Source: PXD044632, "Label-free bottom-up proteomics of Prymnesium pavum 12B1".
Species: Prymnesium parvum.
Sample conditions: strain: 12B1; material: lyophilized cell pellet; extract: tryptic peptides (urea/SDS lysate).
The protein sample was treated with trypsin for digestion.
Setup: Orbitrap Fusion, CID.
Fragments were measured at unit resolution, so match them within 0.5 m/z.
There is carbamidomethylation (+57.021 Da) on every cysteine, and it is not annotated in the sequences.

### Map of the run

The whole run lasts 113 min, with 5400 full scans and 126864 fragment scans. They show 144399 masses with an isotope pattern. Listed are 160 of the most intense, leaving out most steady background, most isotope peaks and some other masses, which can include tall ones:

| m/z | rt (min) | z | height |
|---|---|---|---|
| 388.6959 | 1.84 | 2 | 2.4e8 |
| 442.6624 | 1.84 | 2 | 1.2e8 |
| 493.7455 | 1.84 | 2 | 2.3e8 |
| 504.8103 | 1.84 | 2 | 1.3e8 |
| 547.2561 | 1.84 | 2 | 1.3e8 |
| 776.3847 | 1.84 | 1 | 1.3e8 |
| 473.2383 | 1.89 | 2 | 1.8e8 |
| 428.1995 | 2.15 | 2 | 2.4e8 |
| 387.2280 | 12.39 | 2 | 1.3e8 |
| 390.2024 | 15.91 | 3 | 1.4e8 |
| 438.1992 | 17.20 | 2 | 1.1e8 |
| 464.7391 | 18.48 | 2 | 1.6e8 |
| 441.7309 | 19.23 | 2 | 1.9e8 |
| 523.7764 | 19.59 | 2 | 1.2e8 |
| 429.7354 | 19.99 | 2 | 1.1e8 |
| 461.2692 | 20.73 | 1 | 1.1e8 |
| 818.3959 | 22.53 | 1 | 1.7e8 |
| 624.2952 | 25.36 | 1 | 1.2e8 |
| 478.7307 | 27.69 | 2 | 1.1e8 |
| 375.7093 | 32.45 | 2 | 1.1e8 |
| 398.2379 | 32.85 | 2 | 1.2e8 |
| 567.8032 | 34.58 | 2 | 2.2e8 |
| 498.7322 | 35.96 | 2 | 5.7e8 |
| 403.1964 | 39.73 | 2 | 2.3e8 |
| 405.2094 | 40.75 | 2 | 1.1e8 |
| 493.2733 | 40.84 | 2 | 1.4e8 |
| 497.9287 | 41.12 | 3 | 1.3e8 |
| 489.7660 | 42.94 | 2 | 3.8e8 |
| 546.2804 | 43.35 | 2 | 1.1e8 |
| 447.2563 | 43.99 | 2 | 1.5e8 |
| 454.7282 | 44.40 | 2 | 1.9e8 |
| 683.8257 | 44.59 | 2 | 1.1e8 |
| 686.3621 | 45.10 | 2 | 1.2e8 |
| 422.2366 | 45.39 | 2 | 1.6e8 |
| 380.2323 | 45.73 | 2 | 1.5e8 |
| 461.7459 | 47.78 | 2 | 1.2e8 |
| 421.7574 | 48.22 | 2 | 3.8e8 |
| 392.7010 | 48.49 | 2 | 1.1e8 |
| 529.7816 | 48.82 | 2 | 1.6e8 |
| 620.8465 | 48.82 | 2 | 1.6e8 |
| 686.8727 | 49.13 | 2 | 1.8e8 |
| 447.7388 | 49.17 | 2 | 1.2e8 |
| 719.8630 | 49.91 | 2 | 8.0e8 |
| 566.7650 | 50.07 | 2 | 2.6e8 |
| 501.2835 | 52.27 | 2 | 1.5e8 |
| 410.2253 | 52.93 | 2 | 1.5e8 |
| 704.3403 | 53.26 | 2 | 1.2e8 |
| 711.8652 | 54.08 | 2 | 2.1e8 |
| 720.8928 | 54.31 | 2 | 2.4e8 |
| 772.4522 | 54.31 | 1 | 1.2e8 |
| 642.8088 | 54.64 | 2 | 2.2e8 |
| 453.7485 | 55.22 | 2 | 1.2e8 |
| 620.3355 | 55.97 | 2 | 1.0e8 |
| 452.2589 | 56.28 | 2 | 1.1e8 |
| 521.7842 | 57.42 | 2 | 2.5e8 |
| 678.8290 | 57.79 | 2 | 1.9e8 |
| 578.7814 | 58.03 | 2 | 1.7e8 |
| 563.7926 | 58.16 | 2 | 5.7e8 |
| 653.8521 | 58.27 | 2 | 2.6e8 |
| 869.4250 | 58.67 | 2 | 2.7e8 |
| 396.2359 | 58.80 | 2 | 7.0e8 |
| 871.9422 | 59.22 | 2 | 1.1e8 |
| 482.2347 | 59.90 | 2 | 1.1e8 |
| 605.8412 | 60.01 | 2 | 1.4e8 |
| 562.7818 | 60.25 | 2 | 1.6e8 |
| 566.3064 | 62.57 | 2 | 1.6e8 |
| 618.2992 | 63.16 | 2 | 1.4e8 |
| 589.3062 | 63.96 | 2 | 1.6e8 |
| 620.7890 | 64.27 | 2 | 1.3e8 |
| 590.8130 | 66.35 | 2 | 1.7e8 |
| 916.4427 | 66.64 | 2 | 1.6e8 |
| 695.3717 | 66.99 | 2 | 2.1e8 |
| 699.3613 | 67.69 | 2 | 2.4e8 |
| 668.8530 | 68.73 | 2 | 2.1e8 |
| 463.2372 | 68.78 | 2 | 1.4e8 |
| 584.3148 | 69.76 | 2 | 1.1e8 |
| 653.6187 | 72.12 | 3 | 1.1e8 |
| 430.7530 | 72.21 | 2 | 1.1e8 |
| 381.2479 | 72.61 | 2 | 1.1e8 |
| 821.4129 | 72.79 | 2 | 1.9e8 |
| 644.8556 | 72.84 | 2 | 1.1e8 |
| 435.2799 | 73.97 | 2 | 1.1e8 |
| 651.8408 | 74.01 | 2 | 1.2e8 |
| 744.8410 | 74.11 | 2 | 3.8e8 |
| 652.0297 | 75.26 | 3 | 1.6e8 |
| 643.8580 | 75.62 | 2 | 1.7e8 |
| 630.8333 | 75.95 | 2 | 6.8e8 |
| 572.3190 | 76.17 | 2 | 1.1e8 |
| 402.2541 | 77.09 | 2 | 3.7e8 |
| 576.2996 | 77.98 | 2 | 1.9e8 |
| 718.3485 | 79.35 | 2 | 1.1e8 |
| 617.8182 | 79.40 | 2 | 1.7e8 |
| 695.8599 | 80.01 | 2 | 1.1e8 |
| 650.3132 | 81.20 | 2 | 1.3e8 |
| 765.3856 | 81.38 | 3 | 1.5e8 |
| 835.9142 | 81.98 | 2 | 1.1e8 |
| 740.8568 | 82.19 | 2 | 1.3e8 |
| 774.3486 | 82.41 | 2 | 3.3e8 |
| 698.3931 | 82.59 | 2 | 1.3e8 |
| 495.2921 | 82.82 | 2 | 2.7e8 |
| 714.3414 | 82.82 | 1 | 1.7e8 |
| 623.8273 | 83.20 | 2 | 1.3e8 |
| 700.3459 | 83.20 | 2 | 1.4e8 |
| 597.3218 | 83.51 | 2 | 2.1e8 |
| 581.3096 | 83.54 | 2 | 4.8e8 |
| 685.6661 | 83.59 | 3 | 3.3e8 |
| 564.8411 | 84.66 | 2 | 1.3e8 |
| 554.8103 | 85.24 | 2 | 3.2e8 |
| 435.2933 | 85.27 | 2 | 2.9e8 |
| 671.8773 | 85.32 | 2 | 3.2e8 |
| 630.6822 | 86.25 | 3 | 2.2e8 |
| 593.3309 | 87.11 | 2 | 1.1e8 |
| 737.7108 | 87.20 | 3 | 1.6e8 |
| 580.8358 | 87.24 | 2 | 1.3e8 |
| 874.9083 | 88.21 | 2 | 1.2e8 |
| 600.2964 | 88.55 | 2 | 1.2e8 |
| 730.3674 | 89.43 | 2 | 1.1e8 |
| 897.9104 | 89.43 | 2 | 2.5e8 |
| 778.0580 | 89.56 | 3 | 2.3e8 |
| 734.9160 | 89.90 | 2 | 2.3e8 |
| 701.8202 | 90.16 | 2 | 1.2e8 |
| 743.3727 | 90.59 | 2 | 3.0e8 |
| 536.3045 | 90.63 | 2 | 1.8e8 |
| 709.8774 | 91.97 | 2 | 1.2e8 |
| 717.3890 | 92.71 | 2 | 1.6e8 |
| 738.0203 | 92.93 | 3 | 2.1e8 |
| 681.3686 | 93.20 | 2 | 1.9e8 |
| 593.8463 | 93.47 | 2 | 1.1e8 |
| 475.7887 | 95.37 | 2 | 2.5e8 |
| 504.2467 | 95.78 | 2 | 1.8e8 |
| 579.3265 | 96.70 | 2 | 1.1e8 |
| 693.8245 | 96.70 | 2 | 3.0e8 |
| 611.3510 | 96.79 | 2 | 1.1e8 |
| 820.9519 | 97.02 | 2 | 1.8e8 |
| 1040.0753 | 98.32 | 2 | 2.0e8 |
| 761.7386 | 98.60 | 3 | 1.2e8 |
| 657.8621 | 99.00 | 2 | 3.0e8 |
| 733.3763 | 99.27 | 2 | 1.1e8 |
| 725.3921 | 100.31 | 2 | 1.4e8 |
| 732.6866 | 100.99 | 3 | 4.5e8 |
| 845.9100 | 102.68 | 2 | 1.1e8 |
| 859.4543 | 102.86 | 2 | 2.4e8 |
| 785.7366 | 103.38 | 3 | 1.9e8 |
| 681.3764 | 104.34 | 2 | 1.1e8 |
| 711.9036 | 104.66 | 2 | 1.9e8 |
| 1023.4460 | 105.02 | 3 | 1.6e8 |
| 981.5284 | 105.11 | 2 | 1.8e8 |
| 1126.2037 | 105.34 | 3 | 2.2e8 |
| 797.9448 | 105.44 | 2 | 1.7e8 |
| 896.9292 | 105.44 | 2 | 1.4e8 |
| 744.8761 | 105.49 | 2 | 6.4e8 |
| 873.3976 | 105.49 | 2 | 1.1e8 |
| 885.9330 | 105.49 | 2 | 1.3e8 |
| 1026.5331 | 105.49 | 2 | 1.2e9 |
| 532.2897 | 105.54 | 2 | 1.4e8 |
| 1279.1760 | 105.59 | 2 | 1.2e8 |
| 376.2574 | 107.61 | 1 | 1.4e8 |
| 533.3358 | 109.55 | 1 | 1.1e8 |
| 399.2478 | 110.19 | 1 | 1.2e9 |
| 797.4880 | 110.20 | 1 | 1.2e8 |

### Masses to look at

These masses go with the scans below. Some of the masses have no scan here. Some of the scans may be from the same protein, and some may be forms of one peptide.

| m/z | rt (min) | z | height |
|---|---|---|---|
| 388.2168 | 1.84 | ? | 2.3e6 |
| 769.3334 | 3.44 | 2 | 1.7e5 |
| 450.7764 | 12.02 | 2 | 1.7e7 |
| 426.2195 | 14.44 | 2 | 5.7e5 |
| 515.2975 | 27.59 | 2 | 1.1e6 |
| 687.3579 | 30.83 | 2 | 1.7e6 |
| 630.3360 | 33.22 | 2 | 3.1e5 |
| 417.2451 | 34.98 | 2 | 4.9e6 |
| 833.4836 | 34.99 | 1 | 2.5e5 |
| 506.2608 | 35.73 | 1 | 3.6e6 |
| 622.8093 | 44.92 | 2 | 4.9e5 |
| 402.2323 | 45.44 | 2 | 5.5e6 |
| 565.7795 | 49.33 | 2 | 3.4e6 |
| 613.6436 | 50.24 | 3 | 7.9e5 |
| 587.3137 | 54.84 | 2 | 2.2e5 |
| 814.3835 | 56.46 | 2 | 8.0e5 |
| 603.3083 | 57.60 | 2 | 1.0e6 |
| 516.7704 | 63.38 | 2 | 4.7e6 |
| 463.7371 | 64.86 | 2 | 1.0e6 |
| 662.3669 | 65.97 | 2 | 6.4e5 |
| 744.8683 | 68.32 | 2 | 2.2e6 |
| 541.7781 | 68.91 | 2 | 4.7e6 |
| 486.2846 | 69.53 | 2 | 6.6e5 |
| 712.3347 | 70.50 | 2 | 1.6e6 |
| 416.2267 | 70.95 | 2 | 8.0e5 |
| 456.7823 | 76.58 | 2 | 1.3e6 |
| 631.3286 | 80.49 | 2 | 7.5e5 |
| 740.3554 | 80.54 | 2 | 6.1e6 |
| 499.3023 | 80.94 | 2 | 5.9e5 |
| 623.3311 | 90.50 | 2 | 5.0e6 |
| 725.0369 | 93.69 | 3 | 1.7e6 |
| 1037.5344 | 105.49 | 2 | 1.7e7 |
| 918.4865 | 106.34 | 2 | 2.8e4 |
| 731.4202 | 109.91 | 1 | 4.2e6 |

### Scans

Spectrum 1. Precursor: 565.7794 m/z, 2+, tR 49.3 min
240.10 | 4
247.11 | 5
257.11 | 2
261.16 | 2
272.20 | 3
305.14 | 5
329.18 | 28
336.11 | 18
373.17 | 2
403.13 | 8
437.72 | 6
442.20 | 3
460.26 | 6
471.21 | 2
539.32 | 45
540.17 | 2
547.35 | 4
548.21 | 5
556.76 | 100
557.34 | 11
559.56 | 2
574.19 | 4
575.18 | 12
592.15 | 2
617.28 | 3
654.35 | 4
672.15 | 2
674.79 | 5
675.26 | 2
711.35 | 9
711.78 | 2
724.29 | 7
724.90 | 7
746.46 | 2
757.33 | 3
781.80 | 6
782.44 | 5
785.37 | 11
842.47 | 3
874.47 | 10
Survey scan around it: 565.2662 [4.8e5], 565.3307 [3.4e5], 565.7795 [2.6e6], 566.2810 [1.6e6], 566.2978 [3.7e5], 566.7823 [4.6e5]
Interpretation: QQYGDPLGPR (prob. 0.99)
Source protein: Translocon-associated protein subunit alpha (AB1Y20_013325, A0AB34ILE1)
Annotation: 556.76 prec-H2O++, 539.32 y(5), 329.18 y(3), 575.18 b(5)-NH3, 785.37 b(7)-NH3, 874.47 y(8), 711.35 y(7), 403.13 b(3)-NH3, 460.26 b(4)-NH3, 437.72 y(8)++, 240.10 b(2)-NH3, 654.35 y(6), 574.19 b(5)-H2O, 842.47 b(8)-NH3, 272.20 y(2), 442.20 y(4), 540.17 y(5) M+1, 257.11 b(2), 592.15 b(5)

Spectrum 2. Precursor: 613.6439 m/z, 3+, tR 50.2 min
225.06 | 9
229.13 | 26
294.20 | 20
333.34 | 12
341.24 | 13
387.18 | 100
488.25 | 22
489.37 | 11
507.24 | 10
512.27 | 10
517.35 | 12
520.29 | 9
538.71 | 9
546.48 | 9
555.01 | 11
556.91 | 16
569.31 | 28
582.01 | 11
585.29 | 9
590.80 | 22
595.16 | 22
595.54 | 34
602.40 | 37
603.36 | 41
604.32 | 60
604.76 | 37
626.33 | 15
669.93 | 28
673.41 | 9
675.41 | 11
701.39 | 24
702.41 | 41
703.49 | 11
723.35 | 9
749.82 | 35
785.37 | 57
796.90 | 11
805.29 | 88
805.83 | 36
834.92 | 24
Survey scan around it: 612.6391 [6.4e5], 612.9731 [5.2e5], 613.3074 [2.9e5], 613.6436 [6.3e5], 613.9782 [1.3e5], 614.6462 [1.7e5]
Interpretation: GIVACSAGNHAQGVALSAR (prob. 0.99)
Source protein: Threonine dehydratase (AB1Y20_004277, A0AB34J7R5)
Annotation: 785.37 y(16)++, 603.36 b(13)-H2O++, 749.82 y(15)++, 669.93 y(14)++, 229.13 y(2)-NH3, 834.92 y(17)++, 590.80 y(12)++, 626.33 y(13)++, 341.24 b(4), 333.34 y(3), 517.35 y(5), 673.41 y(7)

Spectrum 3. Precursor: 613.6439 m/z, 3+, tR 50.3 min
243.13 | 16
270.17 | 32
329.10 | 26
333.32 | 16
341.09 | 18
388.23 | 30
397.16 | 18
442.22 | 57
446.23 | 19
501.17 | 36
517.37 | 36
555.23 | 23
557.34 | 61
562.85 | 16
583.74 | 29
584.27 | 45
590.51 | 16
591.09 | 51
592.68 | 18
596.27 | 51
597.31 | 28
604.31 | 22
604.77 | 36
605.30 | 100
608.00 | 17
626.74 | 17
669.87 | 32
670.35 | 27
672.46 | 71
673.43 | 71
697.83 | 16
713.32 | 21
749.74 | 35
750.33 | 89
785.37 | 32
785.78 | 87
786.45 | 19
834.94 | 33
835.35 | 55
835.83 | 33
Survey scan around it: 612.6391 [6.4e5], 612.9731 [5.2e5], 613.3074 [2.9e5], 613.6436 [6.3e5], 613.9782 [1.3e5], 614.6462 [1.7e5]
Same precursor as scan 2 and at about the same time. Shared peaks include scan 2's b(4), y(3), y(5), y(12)++, y(13)++, y(14)++, y(16)++ and y(17)++.
Interpretation: GIVACSAGNHAQGVALSAR (prob. 0.99)
Source protein: Threonine dehydratase (AB1Y20_004277, A0AB34J7R5)
Annotation: 750.33 y(15)++, 785.78 y(16)++, 557.34 y(17)+++, 835.35 y(17)++, 591.09 y(12)++, 517.37 y(5), 501.17 b(5), 270.17 b(3), 669.87 y(14)++, 583.74 b(12)++, 446.23 y(4), 341.09 b(4), 608.00 prec-H2O+++, 626.74 y(13)++, 333.32 y(3), 697.83 b(15)++

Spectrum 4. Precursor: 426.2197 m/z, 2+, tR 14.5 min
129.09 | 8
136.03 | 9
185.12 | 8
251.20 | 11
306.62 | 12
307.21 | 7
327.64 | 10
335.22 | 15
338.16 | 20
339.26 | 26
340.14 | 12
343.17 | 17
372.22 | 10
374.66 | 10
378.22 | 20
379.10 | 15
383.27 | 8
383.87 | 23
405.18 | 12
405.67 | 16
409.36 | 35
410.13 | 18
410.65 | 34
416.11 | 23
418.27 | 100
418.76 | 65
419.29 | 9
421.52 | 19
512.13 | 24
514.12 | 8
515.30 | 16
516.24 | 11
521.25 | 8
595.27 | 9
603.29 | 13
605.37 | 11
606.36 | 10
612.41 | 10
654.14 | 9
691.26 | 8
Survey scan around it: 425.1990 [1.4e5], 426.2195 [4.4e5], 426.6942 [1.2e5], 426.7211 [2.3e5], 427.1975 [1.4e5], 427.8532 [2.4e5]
Interpretation: no confident match

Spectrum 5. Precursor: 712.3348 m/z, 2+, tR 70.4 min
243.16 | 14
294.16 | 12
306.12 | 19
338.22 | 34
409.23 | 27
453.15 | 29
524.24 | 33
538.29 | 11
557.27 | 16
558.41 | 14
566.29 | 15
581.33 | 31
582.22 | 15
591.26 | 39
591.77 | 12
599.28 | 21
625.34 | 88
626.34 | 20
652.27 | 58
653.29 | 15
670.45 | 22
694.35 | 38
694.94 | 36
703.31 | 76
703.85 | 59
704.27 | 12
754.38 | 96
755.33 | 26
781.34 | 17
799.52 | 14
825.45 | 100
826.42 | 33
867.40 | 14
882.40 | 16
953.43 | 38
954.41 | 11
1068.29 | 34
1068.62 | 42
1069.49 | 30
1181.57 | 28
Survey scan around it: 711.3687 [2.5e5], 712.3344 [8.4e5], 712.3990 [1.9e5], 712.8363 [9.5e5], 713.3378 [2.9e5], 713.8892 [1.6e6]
Interpretation: ELLDQAETDAYR (prob. 0.99)
Source protein: Beta-lactamase-related domain-containing protein (AB1Y20_010729, A0AB34ISZ5)
Annotation: 825.45 y(7), 754.38 y(6), 625.34 y(5), 703.31 prec-H2O++, 1068.62 y(9), 591.26 y(10)++, 953.43 y(8), 338.22 y(2), 524.24 y(4), 826.42 y(7) M+1, 581.33 b(5)-H2O, 453.15 b(4)-H2O, 1181.57 y(10), 409.23 y(3), 755.33 y(6) M+1, 670.45 b(6), 599.28 b(5), 626.34 y(5) M+1, 781.34 b(7)-H2O, 882.40 b(8)-H2O, 243.16 b(2), 799.52 b(7), 954.41 y(8) M+1

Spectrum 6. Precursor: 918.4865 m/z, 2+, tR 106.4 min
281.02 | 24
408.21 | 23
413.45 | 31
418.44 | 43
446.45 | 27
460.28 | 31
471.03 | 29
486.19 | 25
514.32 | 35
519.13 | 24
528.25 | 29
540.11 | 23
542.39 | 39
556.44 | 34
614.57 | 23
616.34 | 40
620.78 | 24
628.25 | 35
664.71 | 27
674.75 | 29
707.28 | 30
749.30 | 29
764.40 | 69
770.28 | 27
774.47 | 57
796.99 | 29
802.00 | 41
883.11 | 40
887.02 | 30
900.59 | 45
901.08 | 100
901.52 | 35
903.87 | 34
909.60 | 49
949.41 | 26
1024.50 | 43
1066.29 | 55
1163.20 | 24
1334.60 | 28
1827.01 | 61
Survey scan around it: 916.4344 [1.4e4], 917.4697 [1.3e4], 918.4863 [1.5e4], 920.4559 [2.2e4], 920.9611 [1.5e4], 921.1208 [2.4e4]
Interpretation: no peptide assigned

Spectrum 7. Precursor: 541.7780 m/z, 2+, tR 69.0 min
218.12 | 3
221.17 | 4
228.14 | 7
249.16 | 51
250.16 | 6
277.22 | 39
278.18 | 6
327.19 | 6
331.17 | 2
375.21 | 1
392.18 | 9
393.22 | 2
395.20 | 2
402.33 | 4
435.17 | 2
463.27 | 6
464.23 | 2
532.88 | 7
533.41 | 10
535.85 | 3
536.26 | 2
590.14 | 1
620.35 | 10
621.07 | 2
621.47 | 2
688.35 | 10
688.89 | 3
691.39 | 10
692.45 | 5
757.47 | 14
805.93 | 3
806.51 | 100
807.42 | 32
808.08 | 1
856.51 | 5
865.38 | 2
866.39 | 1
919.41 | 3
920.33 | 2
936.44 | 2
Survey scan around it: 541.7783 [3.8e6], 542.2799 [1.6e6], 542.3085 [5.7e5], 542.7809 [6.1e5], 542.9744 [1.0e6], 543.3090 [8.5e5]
Interpretation: YLDASMALAK (prob. 0.99)
Source protein: Glutamate-1-semialdehyde 2,1-aminomutase (AB1Y20_022570, A0AB34JHJ5)
Annotation: 806.51 y(8), 249.16 a(2), 277.22 b(2), 807.42 y(8) M+1, 620.35 y(6), 691.39 y(7), 392.18 b(3), 532.88 prec-H2O++, 463.27 b(4), 692.45 y(7) M+1, 402.33 y(4), 218.12 y(2), 393.22 b(3) M+1, 865.38 b(8), 936.44 b(9), 464.23 b(4) M+1, 866.39 b(8) M+1

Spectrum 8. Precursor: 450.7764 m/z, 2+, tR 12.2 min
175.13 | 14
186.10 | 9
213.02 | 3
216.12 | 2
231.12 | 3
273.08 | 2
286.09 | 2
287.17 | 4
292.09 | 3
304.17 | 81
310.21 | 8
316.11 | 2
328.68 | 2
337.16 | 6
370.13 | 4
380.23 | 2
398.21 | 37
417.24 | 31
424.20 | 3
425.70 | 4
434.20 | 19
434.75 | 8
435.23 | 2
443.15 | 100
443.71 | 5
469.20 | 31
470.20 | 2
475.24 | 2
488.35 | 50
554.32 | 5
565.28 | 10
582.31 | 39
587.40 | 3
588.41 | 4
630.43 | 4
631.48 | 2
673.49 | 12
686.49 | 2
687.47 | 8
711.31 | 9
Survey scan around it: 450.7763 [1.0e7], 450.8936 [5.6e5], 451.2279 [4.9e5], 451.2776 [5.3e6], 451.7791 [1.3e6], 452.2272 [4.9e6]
Interpretation: unassigned

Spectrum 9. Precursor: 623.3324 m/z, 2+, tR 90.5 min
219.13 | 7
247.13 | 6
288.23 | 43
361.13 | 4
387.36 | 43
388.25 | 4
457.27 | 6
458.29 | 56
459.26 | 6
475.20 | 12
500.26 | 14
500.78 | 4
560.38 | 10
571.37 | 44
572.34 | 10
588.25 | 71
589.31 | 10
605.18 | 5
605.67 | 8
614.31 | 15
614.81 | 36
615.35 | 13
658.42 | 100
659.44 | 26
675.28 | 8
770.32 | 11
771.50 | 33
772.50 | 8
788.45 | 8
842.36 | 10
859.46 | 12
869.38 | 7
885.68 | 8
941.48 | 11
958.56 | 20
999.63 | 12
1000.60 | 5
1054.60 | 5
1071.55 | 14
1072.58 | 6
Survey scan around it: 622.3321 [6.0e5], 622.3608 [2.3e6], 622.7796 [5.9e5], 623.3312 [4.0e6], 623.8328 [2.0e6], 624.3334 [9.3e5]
Interpretation: DMNNLSLAVIR (prob. 0.99)
Source protein: Glutamate-1-semialdehyde 2,1-aminomutase (AB1Y20_022570, A0AB34JHJ5)
Annotation: 658.42 y(6), 588.25 b(5), 458.29 y(4), 571.37 y(5), 387.36 y(3), 288.23 y(2), 614.81 prec-H2O++, 771.50 y(7), 659.44 y(6) M+1, 958.56 b(9), 1071.55 b(10), 500.26 y(9)++, 859.46 b(8), 475.20 b(4), 999.63 y(9), 941.48 b(9)-NH3, 770.32 b(7)-H2O, 589.31 b(5) M+1, 572.34 y(5) M+1, 842.36 b(8)-NH3, 772.50 y(7) M+1, 675.28 b(6), 885.68 y(8), 788.45 b(7), 219.13 a(2), 1072.58 b(10) M+1, 457.27 b(4)-H2O, 459.26 y(4) M+1, 247.13 b(2), 1000.60 y(9) M+1, 1054.60 b(10)-NH3, 388.25 y(3) M+1, 361.13 b(3)

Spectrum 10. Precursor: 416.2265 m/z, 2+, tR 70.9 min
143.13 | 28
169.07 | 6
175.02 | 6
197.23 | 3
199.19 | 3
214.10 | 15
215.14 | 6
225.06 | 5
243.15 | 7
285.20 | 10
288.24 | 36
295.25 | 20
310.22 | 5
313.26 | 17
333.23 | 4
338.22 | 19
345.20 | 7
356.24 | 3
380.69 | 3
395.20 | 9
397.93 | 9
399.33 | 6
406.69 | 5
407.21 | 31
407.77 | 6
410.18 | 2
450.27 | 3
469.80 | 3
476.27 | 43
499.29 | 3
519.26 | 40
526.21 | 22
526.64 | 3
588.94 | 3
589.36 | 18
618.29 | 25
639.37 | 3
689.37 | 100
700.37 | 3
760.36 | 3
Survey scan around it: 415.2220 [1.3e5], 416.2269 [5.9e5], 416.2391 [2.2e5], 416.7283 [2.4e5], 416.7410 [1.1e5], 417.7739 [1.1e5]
Interpretation: AAAVWWK (prob. 0.99)
Source protein: Beta-glucosidase (AB1Y20_022941, A0AB34JE33)
Annotation: 689.37 y(5), 519.26 y(3), 407.21 prec-H2O++, 143.13 b(2), 618.29 y(4), 295.25 b(4)-H2O, 313.26 b(4), 214.10 b(3), 285.20 a(4), 345.20 y(5)++, 333.23 y(2), 380.69 y(6)++, 499.29 b(5), 760.36 y(6)

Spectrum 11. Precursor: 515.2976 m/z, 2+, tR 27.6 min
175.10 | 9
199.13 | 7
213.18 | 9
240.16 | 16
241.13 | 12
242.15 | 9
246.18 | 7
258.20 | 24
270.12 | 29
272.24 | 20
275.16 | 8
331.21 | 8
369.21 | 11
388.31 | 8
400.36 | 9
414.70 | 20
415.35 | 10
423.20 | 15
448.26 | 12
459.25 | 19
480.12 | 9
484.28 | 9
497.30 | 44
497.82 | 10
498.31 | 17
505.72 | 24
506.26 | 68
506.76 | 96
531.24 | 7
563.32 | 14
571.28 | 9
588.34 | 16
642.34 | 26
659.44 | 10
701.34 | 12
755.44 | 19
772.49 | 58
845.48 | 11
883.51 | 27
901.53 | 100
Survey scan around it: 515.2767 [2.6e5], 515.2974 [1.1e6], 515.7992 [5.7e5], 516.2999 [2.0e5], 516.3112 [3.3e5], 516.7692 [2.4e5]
Interpretation: KEALEALQK (prob. 0.99)
Source protein: Glutamate-1-semialdehyde 2,1-aminomutase (AB1Y20_022570, A0AB34JHJ5)
Annotation: 901.53 y(8), 506.76 prec-H2O++, 772.49 y(7), 883.51 b(8), 642.34 b(6), 258.20 b(2), 459.25 y(4), 755.44 b(7), 588.34 y(5), 240.16 b(2)-H2O, 701.34 y(6), 571.28 b(5), 275.16 y(2), 388.31 y(3)

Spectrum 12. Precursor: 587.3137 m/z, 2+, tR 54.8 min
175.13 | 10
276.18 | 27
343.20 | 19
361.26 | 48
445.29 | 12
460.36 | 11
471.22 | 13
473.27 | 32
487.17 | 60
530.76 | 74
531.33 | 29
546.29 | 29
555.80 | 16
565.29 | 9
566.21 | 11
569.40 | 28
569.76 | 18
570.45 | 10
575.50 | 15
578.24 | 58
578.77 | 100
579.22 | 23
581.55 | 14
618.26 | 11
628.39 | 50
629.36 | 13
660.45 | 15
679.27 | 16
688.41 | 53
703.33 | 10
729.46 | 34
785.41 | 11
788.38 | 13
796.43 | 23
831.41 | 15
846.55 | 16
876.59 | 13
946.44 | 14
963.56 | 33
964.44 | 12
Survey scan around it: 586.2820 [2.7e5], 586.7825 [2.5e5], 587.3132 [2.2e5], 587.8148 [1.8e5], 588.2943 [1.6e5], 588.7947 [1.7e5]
Interpretation: LPSFTPQQQK (prob. 0.99)
Source protein: Beta-glucosidase (AB1Y20_022941, A0AB34JE33)
Annotation: 578.77 prec-H2O++, 530.76 y(9)++, 628.39 y(5), 729.46 y(6), 963.56 y(8), 531.33 y(4), 546.29 b(5), 629.36 y(5) M+1, 876.59 y(7), 445.29 b(4), 964.44 y(8) M+1

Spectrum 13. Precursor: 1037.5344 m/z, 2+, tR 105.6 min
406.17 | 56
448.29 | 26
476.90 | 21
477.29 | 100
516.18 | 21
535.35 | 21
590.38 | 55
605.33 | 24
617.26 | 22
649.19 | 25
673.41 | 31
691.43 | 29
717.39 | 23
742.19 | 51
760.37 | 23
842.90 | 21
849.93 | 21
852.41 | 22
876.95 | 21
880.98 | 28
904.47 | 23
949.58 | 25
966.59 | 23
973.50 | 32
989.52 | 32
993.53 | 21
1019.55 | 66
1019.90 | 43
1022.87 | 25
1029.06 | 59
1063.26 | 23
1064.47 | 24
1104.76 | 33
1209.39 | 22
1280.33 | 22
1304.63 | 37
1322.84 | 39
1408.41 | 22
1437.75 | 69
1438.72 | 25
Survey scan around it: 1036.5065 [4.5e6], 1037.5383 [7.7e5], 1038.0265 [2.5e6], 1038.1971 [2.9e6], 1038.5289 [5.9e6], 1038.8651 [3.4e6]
Interpretation: unidentified

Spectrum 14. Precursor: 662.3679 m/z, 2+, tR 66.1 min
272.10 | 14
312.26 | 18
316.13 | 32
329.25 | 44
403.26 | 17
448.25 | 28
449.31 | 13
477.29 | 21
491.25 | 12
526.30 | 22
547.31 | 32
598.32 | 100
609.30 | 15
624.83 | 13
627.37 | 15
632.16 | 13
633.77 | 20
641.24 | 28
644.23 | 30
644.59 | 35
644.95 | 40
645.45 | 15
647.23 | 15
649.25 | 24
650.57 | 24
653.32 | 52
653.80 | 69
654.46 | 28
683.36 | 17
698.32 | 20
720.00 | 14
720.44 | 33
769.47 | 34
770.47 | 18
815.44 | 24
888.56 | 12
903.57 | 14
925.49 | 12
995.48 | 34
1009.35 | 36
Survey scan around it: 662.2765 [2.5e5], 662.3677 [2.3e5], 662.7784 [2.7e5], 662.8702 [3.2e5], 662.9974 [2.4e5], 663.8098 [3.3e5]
Interpretation: LVADGVQQALGPR (prob. 0.90)
Source protein: Ketosynthase family 3 (KS3) domain-containing protein (AB1Y20_017512, A0AB34JKG8)
Annotation: 653.32 prec-H2O++, 329.25 y(3), 769.47 y(7), 995.48 b(10), 641.24 y(6), 770.47 y(7) M+1, 683.36 b(7), 272.10 y(2), 925.49 y(9)

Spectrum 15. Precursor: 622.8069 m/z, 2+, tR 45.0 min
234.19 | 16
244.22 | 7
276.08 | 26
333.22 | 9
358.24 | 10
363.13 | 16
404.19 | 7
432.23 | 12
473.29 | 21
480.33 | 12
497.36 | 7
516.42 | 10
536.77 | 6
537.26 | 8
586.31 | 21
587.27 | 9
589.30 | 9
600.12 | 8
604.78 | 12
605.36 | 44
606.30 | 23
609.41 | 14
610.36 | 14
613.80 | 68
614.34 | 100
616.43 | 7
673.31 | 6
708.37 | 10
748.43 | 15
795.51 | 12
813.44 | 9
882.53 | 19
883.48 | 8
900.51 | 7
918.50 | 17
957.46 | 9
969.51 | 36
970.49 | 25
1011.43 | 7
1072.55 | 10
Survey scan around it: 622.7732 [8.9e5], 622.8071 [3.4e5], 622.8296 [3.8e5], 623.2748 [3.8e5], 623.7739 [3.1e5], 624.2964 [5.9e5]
Interpretation: ATDGSNLLDNPK (prob. 0.99)
Source protein: SSD domain-containing protein (AB1Y20_013164, A0AB34IKP4)
Annotation: 613.80 prec-H2O++, 586.31 y(5), 473.29 y(4), 882.53 y(8)-H2O, 432.23 b(5), 795.51 y(7)-H2O, 1072.55 y(10), 358.24 y(3), 587.27 y(5) M+1, 813.44 y(7), 957.46 y(9), 537.26 y(10)++, 900.51 y(8), 404.19 a(5), 244.22 y(2)

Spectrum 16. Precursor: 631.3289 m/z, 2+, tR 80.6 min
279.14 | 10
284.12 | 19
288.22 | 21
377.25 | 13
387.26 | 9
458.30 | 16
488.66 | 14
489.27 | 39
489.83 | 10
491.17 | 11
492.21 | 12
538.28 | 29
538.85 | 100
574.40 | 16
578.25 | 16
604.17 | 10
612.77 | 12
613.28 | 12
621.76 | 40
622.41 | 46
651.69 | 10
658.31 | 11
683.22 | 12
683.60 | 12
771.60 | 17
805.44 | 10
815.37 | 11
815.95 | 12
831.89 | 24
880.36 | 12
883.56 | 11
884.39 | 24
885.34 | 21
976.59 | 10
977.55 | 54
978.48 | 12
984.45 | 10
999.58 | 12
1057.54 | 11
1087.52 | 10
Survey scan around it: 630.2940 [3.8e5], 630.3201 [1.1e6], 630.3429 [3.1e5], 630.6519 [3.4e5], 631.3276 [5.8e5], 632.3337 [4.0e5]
Against scan 9, this peptide measures about 15.99 Da heavier. Recurring here: scan 9's y(2), y(3), y(4), y(6), y(7) and y(9). Shifted by that mass: that scan's b(3) to 377.25, b(4) to 491.17, b(5) to 604.17, b(10) to 1087.52.
Interpretation: DM(ox)NNLSLAVIR (prob. 0.99)
Source protein: Glutamate-1-semialdehyde 2,1-aminomutase (AB1Y20_022570, A0AB34JHJ5)
Annotation: 622.41 prec-H2O++, 288.22 y(2), 771.60 y(7), 458.30 y(4), 377.25 b(3), 999.58 y(9), 658.31 y(6), 491.17 b(4), 1087.52 b(10), 604.17 b(5), 387.26 y(3)

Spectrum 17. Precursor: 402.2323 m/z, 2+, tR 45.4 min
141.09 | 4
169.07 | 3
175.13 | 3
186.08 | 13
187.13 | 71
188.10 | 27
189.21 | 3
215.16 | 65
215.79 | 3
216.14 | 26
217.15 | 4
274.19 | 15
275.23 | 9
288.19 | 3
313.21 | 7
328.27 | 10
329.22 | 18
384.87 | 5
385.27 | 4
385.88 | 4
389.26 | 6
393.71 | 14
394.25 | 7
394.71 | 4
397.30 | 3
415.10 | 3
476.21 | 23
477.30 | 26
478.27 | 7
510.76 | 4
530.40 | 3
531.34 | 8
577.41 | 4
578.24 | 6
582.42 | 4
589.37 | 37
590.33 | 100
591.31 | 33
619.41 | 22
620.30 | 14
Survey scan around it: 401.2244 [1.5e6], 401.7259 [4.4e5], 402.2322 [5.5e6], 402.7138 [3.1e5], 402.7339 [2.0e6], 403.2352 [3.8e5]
Interpretation: TLISDVR (prob. 0.99)
Source protein: Glutamate-1-semialdehyde 2,1-aminomutase (AB1Y20_022570, A0AB34JHJ5)
Annotation: 187.13 a(2), 215.16 b(2), 589.37 y(5), 476.21 y(4), 274.19 y(2), 328.27 b(3), 389.26 y(3), 397.30 b(4)-H2O, 175.13 y(1), 530.40 b(5)

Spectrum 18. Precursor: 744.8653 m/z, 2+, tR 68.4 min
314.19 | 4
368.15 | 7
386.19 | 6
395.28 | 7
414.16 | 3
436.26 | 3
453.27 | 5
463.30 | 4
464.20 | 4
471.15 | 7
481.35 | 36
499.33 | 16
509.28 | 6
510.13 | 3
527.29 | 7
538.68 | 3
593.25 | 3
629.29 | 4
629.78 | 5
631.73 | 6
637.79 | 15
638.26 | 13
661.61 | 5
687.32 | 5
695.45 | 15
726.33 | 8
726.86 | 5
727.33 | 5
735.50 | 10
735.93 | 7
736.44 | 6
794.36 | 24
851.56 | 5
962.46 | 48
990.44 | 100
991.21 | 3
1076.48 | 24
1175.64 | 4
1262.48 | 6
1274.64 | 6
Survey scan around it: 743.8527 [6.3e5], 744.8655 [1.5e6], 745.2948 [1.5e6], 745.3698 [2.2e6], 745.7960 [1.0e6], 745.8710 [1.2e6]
Interpretation: TLGGGLPVGVCCGNK (prob. 0.90)
Source protein: Glutamate-1-semialdehyde 2,1-aminomutase (AB1Y20_022570, A0AB34JHJ5)
Annotation: 990.44 y(9), 481.35 b(6)-H2O, 794.36 y(7), 499.33 b(6), 695.45 b(8), 637.79 y(13)++, 638.26 y(5), 368.15 b(5)-H2O, 735.93 prec-H2O++, 1274.64 y(13), 386.19 b(5), 851.56 b(10)

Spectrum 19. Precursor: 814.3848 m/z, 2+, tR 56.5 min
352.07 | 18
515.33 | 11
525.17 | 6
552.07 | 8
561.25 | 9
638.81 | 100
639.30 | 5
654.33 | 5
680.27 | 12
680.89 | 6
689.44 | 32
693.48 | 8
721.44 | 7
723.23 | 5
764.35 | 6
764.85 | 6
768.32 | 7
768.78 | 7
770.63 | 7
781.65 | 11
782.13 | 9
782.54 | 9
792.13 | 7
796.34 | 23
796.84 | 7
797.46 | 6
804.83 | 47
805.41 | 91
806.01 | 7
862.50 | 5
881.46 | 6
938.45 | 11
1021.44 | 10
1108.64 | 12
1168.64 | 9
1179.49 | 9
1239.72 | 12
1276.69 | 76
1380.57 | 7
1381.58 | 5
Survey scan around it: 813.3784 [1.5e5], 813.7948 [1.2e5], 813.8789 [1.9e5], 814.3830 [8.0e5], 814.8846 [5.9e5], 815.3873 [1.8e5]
Interpretation: SYTPASSEDETLVTK (prob. 0.99)
Source protein: Uncharacterized protein (AB1Y20_002071, A0AB34JA31)
Annotation: 638.81 y(12)++, 1276.69 y(12), 689.44 y(13)++, 352.07 b(3), 680.27 y(13)-H2O++, 1108.64 y(10), 938.45 b(9), 1021.44 y(9), 1168.64 b(11), 1179.49 y(11), 561.25 y(5), 1380.57 b(13), 1381.58 b(13) M+1

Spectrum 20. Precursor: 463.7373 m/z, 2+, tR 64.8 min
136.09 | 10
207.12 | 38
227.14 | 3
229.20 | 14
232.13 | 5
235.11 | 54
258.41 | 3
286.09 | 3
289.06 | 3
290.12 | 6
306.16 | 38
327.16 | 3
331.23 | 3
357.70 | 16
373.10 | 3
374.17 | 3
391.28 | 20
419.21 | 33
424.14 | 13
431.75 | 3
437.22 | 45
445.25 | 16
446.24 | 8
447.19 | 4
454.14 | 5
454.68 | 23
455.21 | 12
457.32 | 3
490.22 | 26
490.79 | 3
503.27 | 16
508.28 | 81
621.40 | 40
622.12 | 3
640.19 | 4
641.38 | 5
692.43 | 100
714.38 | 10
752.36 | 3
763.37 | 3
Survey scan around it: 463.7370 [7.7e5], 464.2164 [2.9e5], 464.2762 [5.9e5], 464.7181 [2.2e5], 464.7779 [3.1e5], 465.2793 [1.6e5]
Interpretation: YAALAFDR (prob. 0.99)
Source protein: Beta-glucosidase (AB1Y20_022941, A0AB34JE33)
Annotation: 692.43 y(6), 508.28 y(4), 235.11 b(2), 437.22 y(3), 621.40 y(5), 207.12 a(2), 306.16 b(3), 419.21 b(4), 490.22 b(5), 454.68 prec-H2O++, 391.28 a(4), 290.12 y(2), 752.36 b(7), 763.37 y(7)

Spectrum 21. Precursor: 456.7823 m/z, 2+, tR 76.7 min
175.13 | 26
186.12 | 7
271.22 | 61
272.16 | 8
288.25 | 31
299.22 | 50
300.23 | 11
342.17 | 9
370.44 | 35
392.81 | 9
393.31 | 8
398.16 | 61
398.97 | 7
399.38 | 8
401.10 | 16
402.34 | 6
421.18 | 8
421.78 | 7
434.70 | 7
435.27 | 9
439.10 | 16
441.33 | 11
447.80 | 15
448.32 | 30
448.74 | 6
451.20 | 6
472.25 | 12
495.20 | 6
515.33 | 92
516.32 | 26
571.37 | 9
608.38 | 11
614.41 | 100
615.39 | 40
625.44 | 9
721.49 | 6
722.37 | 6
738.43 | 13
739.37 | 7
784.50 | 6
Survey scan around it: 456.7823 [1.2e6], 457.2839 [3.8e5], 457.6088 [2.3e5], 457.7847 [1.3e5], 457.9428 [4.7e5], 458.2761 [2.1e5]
Interpretation: AGGLVNLIR (prob. 0.99)
Source protein: Glycosyltransferase subfamily 4-like N-terminal domain-containing protein (AB1Y20_021384, A0AB34JIJ2)
Annotation: 614.41 y(5), 515.33 y(4), 398.16 b(5), 271.22 y(2)-NH3 or a(4), 299.22 b(4), 615.39 y(5) M+1, 288.25 y(2), 175.13 y(1), 516.32 y(4) M+1, 447.80 prec-H2O++, 738.43 b(8), 608.38 b(7)-NH3, 392.81 y(7)++, 625.44 b(7), 421.18 y(8)++, 398.97 b(5) M+1, 739.37 b(8) M+1, 186.12 b(3), 784.50 y(7), 721.49 b(8)-NH3, 495.20 b(6)-NH3

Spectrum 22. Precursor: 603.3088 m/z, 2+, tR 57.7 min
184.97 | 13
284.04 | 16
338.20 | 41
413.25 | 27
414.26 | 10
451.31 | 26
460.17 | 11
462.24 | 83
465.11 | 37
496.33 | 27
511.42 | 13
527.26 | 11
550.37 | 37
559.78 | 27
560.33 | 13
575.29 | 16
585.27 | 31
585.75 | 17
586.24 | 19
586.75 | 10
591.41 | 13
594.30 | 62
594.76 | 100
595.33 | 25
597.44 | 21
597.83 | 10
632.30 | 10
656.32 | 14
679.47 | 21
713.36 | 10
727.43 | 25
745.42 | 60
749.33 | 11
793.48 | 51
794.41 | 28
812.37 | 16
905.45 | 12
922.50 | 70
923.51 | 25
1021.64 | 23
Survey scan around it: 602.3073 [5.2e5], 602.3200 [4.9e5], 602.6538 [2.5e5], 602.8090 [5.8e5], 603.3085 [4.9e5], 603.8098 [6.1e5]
Interpretation: SPVENEVLYR (prob. 0.99)
Source protein: Threonine dehydratase (AB1Y20_004277, A0AB34J7R5)
Annotation: 594.76 prec-H2O++, 462.24 y(7)++, 922.50 y(7), 793.48 y(6), 338.20 y(2), 550.37 y(4), 794.41 y(6) M+1, 559.78 y(9)++, 413.25 b(4), 451.31 y(3), 923.51 y(7) M+1, 727.43 a(7), 1021.64 y(8), 679.47 y(5), 656.32 b(6), 511.42 y(8)++, 905.45 y(7)-NH3, 527.26 b(5), 414.26 b(4) M+1

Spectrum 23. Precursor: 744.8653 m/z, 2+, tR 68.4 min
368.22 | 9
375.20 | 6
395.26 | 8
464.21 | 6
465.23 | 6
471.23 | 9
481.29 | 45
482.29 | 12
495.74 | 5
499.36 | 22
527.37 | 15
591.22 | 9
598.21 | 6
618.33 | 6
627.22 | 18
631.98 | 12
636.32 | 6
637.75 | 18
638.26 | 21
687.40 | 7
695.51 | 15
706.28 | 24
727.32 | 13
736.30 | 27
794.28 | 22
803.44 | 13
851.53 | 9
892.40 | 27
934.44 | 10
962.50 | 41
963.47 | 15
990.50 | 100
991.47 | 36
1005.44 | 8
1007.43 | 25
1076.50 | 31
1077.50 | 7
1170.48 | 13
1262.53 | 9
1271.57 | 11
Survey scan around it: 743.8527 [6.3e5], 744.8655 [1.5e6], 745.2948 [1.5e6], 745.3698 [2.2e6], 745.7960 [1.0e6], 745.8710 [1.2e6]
Same precursor as scan 18 and at about the same time. Recurring here: that scan's b(6), b(8), b(10), y(5), y(7), y(9) and y(13)++.
Interpretation: TLGGGLPVGVCCGNK (prob. 0.90)
Source protein: Glutamate-1-semialdehyde 2,1-aminomutase (AB1Y20_022570, A0AB34JHJ5)
Annotation: 990.50 y(9), 481.29 b(6)-H2O, 991.47 y(9) M+1, 794.28 y(7), 499.36 b(6), 638.26 y(5), 637.75 y(13)++, 695.51 b(8), 482.29 b(6)-H2O M+1, 368.22 b(5)-H2O, 851.53 b(10), 471.23 a(6), 495.74 y(9)++

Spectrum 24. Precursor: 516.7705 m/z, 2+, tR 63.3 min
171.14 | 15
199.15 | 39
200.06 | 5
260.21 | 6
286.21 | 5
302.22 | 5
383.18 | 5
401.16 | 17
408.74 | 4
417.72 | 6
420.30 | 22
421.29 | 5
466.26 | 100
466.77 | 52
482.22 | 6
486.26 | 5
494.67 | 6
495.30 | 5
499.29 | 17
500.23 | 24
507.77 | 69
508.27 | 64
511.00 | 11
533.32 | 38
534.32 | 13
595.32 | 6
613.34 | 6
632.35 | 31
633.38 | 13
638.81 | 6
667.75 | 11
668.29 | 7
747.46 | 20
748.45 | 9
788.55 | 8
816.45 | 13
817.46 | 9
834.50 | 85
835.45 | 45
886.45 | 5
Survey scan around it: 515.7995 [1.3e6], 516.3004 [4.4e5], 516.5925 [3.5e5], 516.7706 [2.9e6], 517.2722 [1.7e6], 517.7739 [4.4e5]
Interpretation: TPSDVLCLK (prob. 0.99)
Source protein: Glutamate-1-semialdehyde 2,1-aminomutase (AB1Y20_022570, A0AB34JHJ5)
Annotation: 466.26 y(8)++, 834.50 y(7), 507.77 prec-H2O++, 835.45 y(7) M+1, 199.15 b(2), 533.32 y(4), 632.35 y(5), 500.23 b(5), 420.30 y(3), 747.46 y(6), 401.16 b(4), 171.14 a(2), 633.38 y(5) M+1, 816.45 y(7)-H2O, 534.32 y(4) M+1, 748.45 y(6) M+1, 260.21 y(2), 613.34 b(6), 417.72 y(7)++, 595.32 b(6)-H2O, 482.22 b(5)-H2O, 421.29 y(3) M+1, 886.45 b(8), 383.18 b(4)-H2O, 286.21 b(3), 408.74 y(7)-H2O++

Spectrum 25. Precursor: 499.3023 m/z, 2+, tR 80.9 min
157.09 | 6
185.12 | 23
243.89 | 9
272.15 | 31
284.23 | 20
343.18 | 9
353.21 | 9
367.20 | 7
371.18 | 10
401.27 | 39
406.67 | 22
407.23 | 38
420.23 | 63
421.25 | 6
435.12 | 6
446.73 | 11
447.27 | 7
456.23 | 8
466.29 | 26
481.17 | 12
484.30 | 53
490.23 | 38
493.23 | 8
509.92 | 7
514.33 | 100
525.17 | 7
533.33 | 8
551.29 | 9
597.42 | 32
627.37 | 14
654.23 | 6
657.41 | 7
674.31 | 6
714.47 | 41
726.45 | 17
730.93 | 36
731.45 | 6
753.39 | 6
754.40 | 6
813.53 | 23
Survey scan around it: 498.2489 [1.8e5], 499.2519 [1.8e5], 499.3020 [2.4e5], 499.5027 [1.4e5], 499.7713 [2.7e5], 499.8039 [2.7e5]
Interpretation: ALVSLIEPR (prob. 0.99)
Source protein: Threonine dehydratase (AB1Y20_004277, A0AB34J7R5)
Annotation: 514.33 y(4), 484.30 b(5), 714.47 y(6), 401.27 y(3), 407.23 y(7)++, 490.23 prec-H2O++, 597.42 b(6), 272.15 y(2), 466.29 b(5)-H2O, 185.12 b(2), 813.53 y(7), 284.23 b(3), 726.45 b(7), 627.37 y(5), 371.18 b(4), 353.21 b(4)-H2O

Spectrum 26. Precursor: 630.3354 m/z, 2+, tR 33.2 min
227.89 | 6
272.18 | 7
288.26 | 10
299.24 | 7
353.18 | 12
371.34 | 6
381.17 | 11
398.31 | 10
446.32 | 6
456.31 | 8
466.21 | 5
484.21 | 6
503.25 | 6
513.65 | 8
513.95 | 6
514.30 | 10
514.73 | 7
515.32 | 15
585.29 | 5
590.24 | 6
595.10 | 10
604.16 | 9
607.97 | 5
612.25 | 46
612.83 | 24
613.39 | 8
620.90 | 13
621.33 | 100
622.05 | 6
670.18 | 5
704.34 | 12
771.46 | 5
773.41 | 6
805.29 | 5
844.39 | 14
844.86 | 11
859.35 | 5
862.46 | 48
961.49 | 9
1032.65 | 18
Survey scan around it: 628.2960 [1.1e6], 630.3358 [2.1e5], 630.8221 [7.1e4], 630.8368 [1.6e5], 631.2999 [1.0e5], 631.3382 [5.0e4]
Interpretation: QVAVGTNSSQIR (prob. 0.99)
Source protein: U3 small nucleolar RNA-associated protein 13 C-terminal domain-containing protein (AB1Y20_017074, A0AB34IAE4)
Annotation: 621.33 prec-H2O++, 862.46 y(8), 1032.65 y(10), 844.39 b(9), 353.18 y(6)++, 704.34 y(6), 381.17 b(4)-NH3, 398.31 b(4), 288.26 y(2), 961.49 y(9), 299.24 b(3), 503.25 y(4), 590.24 y(5), 805.29 y(7)

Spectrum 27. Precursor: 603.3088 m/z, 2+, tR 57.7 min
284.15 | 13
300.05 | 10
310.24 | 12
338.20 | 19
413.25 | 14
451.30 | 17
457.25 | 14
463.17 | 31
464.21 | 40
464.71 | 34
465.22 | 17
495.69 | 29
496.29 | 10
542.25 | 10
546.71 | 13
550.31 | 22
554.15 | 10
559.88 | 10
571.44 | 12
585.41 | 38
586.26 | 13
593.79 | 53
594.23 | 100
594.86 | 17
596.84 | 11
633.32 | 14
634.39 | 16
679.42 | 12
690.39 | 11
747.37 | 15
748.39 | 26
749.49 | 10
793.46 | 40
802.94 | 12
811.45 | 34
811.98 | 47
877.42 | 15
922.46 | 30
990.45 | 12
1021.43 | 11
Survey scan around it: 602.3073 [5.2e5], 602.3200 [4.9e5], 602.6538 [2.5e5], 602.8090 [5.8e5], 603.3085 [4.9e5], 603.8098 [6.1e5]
The same precursor as scan 22 and at about the same time. Shared peaks include that scan's y(2), y(3), y(4), y(5), y(6), y(7), y(8) and y(9)++.
Interpretation: SPVENEVLYR (prob. 0.99)
Source protein: Threonine dehydratase (AB1Y20_004277, A0AB34J7R5)
Annotation: 594.23 prec-H2O++, 793.46 y(6), 922.46 y(7), 550.31 y(4), 338.20 y(2), 451.30 y(3), 413.25 b(4), 284.15 b(3), 679.42 y(5), 1021.43 y(8), 559.88 y(9)++

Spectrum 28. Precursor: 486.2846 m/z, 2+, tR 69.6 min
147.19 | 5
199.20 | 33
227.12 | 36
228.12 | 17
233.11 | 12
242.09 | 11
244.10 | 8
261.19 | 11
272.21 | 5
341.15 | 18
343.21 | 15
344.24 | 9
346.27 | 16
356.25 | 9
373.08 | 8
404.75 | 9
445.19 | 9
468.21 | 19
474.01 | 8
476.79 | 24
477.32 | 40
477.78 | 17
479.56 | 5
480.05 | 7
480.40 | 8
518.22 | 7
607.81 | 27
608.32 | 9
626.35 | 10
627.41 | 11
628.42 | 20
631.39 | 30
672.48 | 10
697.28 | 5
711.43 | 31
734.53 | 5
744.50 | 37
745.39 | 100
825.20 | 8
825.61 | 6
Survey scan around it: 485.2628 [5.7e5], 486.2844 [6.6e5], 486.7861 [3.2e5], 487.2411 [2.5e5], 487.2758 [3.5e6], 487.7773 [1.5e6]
Interpretation: LLNWVAQK (prob. 0.99)
Source protein: Beta-glucosidase (AB1Y20_022941, A0AB34JE33)
Annotation: 745.39 y(6), 477.32 prec-H2O++, 227.12 b(2), 199.20 a(2), 631.39 y(5), 341.15 b(3), 346.27 y(3), 626.35 b(5), 445.19 y(4), 608.32 b(5)-H2O, 373.08 y(6)++, 825.61 b(7), 147.19 y(1), 697.28 b(6)

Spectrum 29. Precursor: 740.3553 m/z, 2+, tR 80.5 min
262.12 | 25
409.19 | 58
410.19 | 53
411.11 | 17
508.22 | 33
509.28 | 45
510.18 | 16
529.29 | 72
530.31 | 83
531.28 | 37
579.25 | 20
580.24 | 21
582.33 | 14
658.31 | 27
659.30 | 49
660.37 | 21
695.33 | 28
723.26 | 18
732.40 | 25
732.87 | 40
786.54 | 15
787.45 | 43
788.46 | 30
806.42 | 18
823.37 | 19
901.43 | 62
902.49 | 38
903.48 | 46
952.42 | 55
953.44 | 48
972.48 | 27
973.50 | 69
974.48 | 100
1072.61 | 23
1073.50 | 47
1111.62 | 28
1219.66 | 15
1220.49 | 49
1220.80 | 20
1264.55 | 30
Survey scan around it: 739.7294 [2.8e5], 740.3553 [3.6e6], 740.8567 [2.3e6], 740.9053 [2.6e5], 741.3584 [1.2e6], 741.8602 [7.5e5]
Interpretation: NFFVADGAEPDVAK (prob. 0.99)
Source protein: Glutamate-1-semialdehyde 2,1-aminomutase (AB1Y20_022570, A0AB34JHJ5)
Annotation: 529.29 y(5), 901.43 y(9), 409.19 b(3), 902.49 y(9) M+1, 508.22 b(4), 972.48 y(10), 658.31 y(6), 262.12 b(2), 579.25 b(5), 786.54 y(8)

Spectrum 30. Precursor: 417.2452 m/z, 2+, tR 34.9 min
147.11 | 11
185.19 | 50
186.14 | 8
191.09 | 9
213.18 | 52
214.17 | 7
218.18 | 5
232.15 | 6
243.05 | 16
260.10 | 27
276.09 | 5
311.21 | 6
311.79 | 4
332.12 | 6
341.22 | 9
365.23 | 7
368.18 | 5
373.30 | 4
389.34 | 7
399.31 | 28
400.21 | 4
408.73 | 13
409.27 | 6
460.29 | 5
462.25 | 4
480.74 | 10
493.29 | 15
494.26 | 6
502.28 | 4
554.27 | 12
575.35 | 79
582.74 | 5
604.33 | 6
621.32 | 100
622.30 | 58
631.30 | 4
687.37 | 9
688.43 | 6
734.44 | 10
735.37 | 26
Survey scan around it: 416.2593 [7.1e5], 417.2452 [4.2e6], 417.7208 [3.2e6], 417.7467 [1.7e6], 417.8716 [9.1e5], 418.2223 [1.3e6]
Interpretation: VLQQFAK (prob. 0.99)
Source protein: Translocon-associated protein subunit alpha (AB1Y20_013325, A0AB34ILE1)
Annotation: 621.32 y(5), 213.18 b(2), 185.19 a(2), 493.29 y(4), 147.11 y(1), 734.44 y(6), 341.22 b(3), 687.37 b(6), 365.23 y(3), 604.33 y(5)-NH3, 311.21 y(5)++, 494.26 y(4) M+1, 218.18 y(2)

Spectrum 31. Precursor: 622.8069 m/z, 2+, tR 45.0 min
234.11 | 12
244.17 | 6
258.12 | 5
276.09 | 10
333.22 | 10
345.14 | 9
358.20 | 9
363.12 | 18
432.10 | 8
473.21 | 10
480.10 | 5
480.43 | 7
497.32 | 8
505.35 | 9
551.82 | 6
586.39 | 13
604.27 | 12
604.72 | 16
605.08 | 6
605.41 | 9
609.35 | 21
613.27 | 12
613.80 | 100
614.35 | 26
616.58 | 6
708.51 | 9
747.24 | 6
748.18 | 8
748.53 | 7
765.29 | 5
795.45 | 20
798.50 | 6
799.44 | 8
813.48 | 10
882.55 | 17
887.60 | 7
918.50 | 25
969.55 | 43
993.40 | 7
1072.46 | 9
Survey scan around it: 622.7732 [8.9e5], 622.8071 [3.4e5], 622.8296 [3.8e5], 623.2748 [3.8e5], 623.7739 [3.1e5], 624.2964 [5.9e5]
Same precursor as scan 15 and at about the same time. Recurring here: scan 15's b(5), y(2), y(3), y(4), y(5), y(7) and y(10).
Interpretation: ATDGSNLLDNPK (prob. 0.99)
Source protein: SSD domain-containing protein (AB1Y20_013164, A0AB34IKP4)
Annotation: 613.80 prec-H2O++, 795.45 y(7)-H2O, 882.55 y(8)-H2O, 586.39 y(5), 473.21 y(4), 813.48 y(7), 345.14 b(4), 358.20 y(3), 1072.46 y(10), 432.10 b(5), 887.60 b(9), 244.17 y(2)

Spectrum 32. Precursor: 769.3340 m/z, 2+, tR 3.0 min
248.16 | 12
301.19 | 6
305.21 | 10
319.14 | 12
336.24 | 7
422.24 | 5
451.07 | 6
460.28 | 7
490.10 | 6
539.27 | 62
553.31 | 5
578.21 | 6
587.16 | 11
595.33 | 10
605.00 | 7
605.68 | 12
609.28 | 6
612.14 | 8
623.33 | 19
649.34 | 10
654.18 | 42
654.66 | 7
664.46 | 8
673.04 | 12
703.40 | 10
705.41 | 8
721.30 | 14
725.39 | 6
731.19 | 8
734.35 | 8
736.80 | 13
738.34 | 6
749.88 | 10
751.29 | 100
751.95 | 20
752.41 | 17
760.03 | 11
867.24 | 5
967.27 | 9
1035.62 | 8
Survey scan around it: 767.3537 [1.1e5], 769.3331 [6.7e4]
Interpretation: unassigned

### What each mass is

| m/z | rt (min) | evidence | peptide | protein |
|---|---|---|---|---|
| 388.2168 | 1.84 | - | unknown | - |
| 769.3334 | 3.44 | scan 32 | unknown | - |
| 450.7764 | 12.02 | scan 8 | unknown | - |
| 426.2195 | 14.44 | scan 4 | unknown | - |
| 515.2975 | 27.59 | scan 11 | KEALEALQK | Glutamate-1-semialdehyde 2,1-aminomutase (A0AB34JHJ5) |
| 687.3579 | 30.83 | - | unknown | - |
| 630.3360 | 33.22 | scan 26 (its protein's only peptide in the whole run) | QVAVGTNSSQIR | U3 small nucleolar RNA-associated protein 13 C-terminal domain-containing protein (A0AB34IAE4) (rests on one peptide) |
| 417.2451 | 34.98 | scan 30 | VLQQFAK | Translocon-associated protein subunit alpha (A0AB34ILE1) |
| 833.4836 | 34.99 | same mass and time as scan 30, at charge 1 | VLQQFAK | Translocon-associated protein subunit alpha (A0AB34ILE1) |
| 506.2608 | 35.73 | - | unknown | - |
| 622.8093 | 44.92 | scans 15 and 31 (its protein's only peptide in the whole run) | ATDGSNLLDNPK | SSD domain-containing protein (A0AB34IKP4) (rests on one peptide) |
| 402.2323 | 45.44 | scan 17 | TLISDVR | Glutamate-1-semialdehyde 2,1-aminomutase (A0AB34JHJ5) |
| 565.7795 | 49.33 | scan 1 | QQYGDPLGPR | Translocon-associated protein subunit alpha (A0AB34ILE1) |
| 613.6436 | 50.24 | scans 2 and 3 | GIVACSAGNHAQGVALSAR | Threonine dehydratase (A0AB34J7R5) |
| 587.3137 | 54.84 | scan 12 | LPSFTPQQQK | Beta-glucosidase (A0AB34JE33) |
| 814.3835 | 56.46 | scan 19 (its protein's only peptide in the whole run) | SYTPASSEDETLVTK | Uncharacterized protein (A0AB34JA31) (rests on one peptide) |
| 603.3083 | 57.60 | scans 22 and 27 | SPVENEVLYR | Threonine dehydratase (A0AB34J7R5) |
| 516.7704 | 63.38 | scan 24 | TPSDVLCLK | Glutamate-1-semialdehyde 2,1-aminomutase (A0AB34JHJ5) |
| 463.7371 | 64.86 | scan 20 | YAALAFDR | Beta-glucosidase (A0AB34JE33) |
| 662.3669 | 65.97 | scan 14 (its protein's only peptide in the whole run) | LVADGVQQALGPR | Ketosynthase family 3 (KS3) domain-containing protein (A0AB34JKG8) (rests on one peptide) |
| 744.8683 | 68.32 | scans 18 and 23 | TLGGGLPVGVCCGNK | Glutamate-1-semialdehyde 2,1-aminomutase (A0AB34JHJ5) |
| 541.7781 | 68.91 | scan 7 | YLDASMALAK | Glutamate-1-semialdehyde 2,1-aminomutase (A0AB34JHJ5) |
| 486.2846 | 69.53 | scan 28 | LLNWVAQK | Beta-glucosidase (A0AB34JE33) |
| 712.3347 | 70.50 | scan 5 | ELLDQAETDAYR | Beta-lactamase-related domain-containing protein (A0AB34ISZ5) |
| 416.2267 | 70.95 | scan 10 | AAAVWWK | Beta-glucosidase (A0AB34JE33) |
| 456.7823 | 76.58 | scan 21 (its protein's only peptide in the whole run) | AGGLVNLIR | Glycosyltransferase subfamily 4-like N-terminal domain-containing protein (A0AB34JIJ2) (rests on one peptide) |
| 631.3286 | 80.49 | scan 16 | DM(ox)NNLSLAVIR | Glutamate-1-semialdehyde 2,1-aminomutase (A0AB34JHJ5) |
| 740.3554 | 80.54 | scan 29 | NFFVADGAEPDVAK | Glutamate-1-semialdehyde 2,1-aminomutase (A0AB34JHJ5) |
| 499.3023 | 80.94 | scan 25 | ALVSLIEPR | Threonine dehydratase (A0AB34J7R5) |
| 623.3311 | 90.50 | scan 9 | DMNNLSLAVIR | Glutamate-1-semialdehyde 2,1-aminomutase (A0AB34JHJ5) |
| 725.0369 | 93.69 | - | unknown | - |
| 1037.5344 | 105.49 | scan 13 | unknown | - |
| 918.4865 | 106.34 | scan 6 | unknown | - |
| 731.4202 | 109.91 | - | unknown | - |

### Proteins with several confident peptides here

- Scans 1 and 30: 2 peptides of Translocon-associated protein subunit alpha (AB1Y20_013325, A0AB34ILE1). These scans cover residues 123-139 of its 262 residues.
- Scans 2, 3, 22, 25 and 27: 3 peptides of Threonine dehydratase (AB1Y20_004277, A0AB34J7R5). These scans cover residues 122-140, 394-402 and 466-475 of its 556 residues.
- Scans 7, 9, 11, 16, 17, 18, 23, 24 and 29: 7 peptides of Glutamate-1-semialdehyde 2,1-aminomutase (AB1Y20_022570, A0AB34JHJ5). These scans cover residues 120-133, 136-144, 162-168, 185-194, 315-334 and 426-440 of its 612 residues.
- Scans 10, 12, 20 and 28: 4 peptides of Beta-glucosidase (AB1Y20_022941, A0AB34JE33). These scans cover residues 388-395, 524-533, 599-606 and 694-700 of its 706 residues.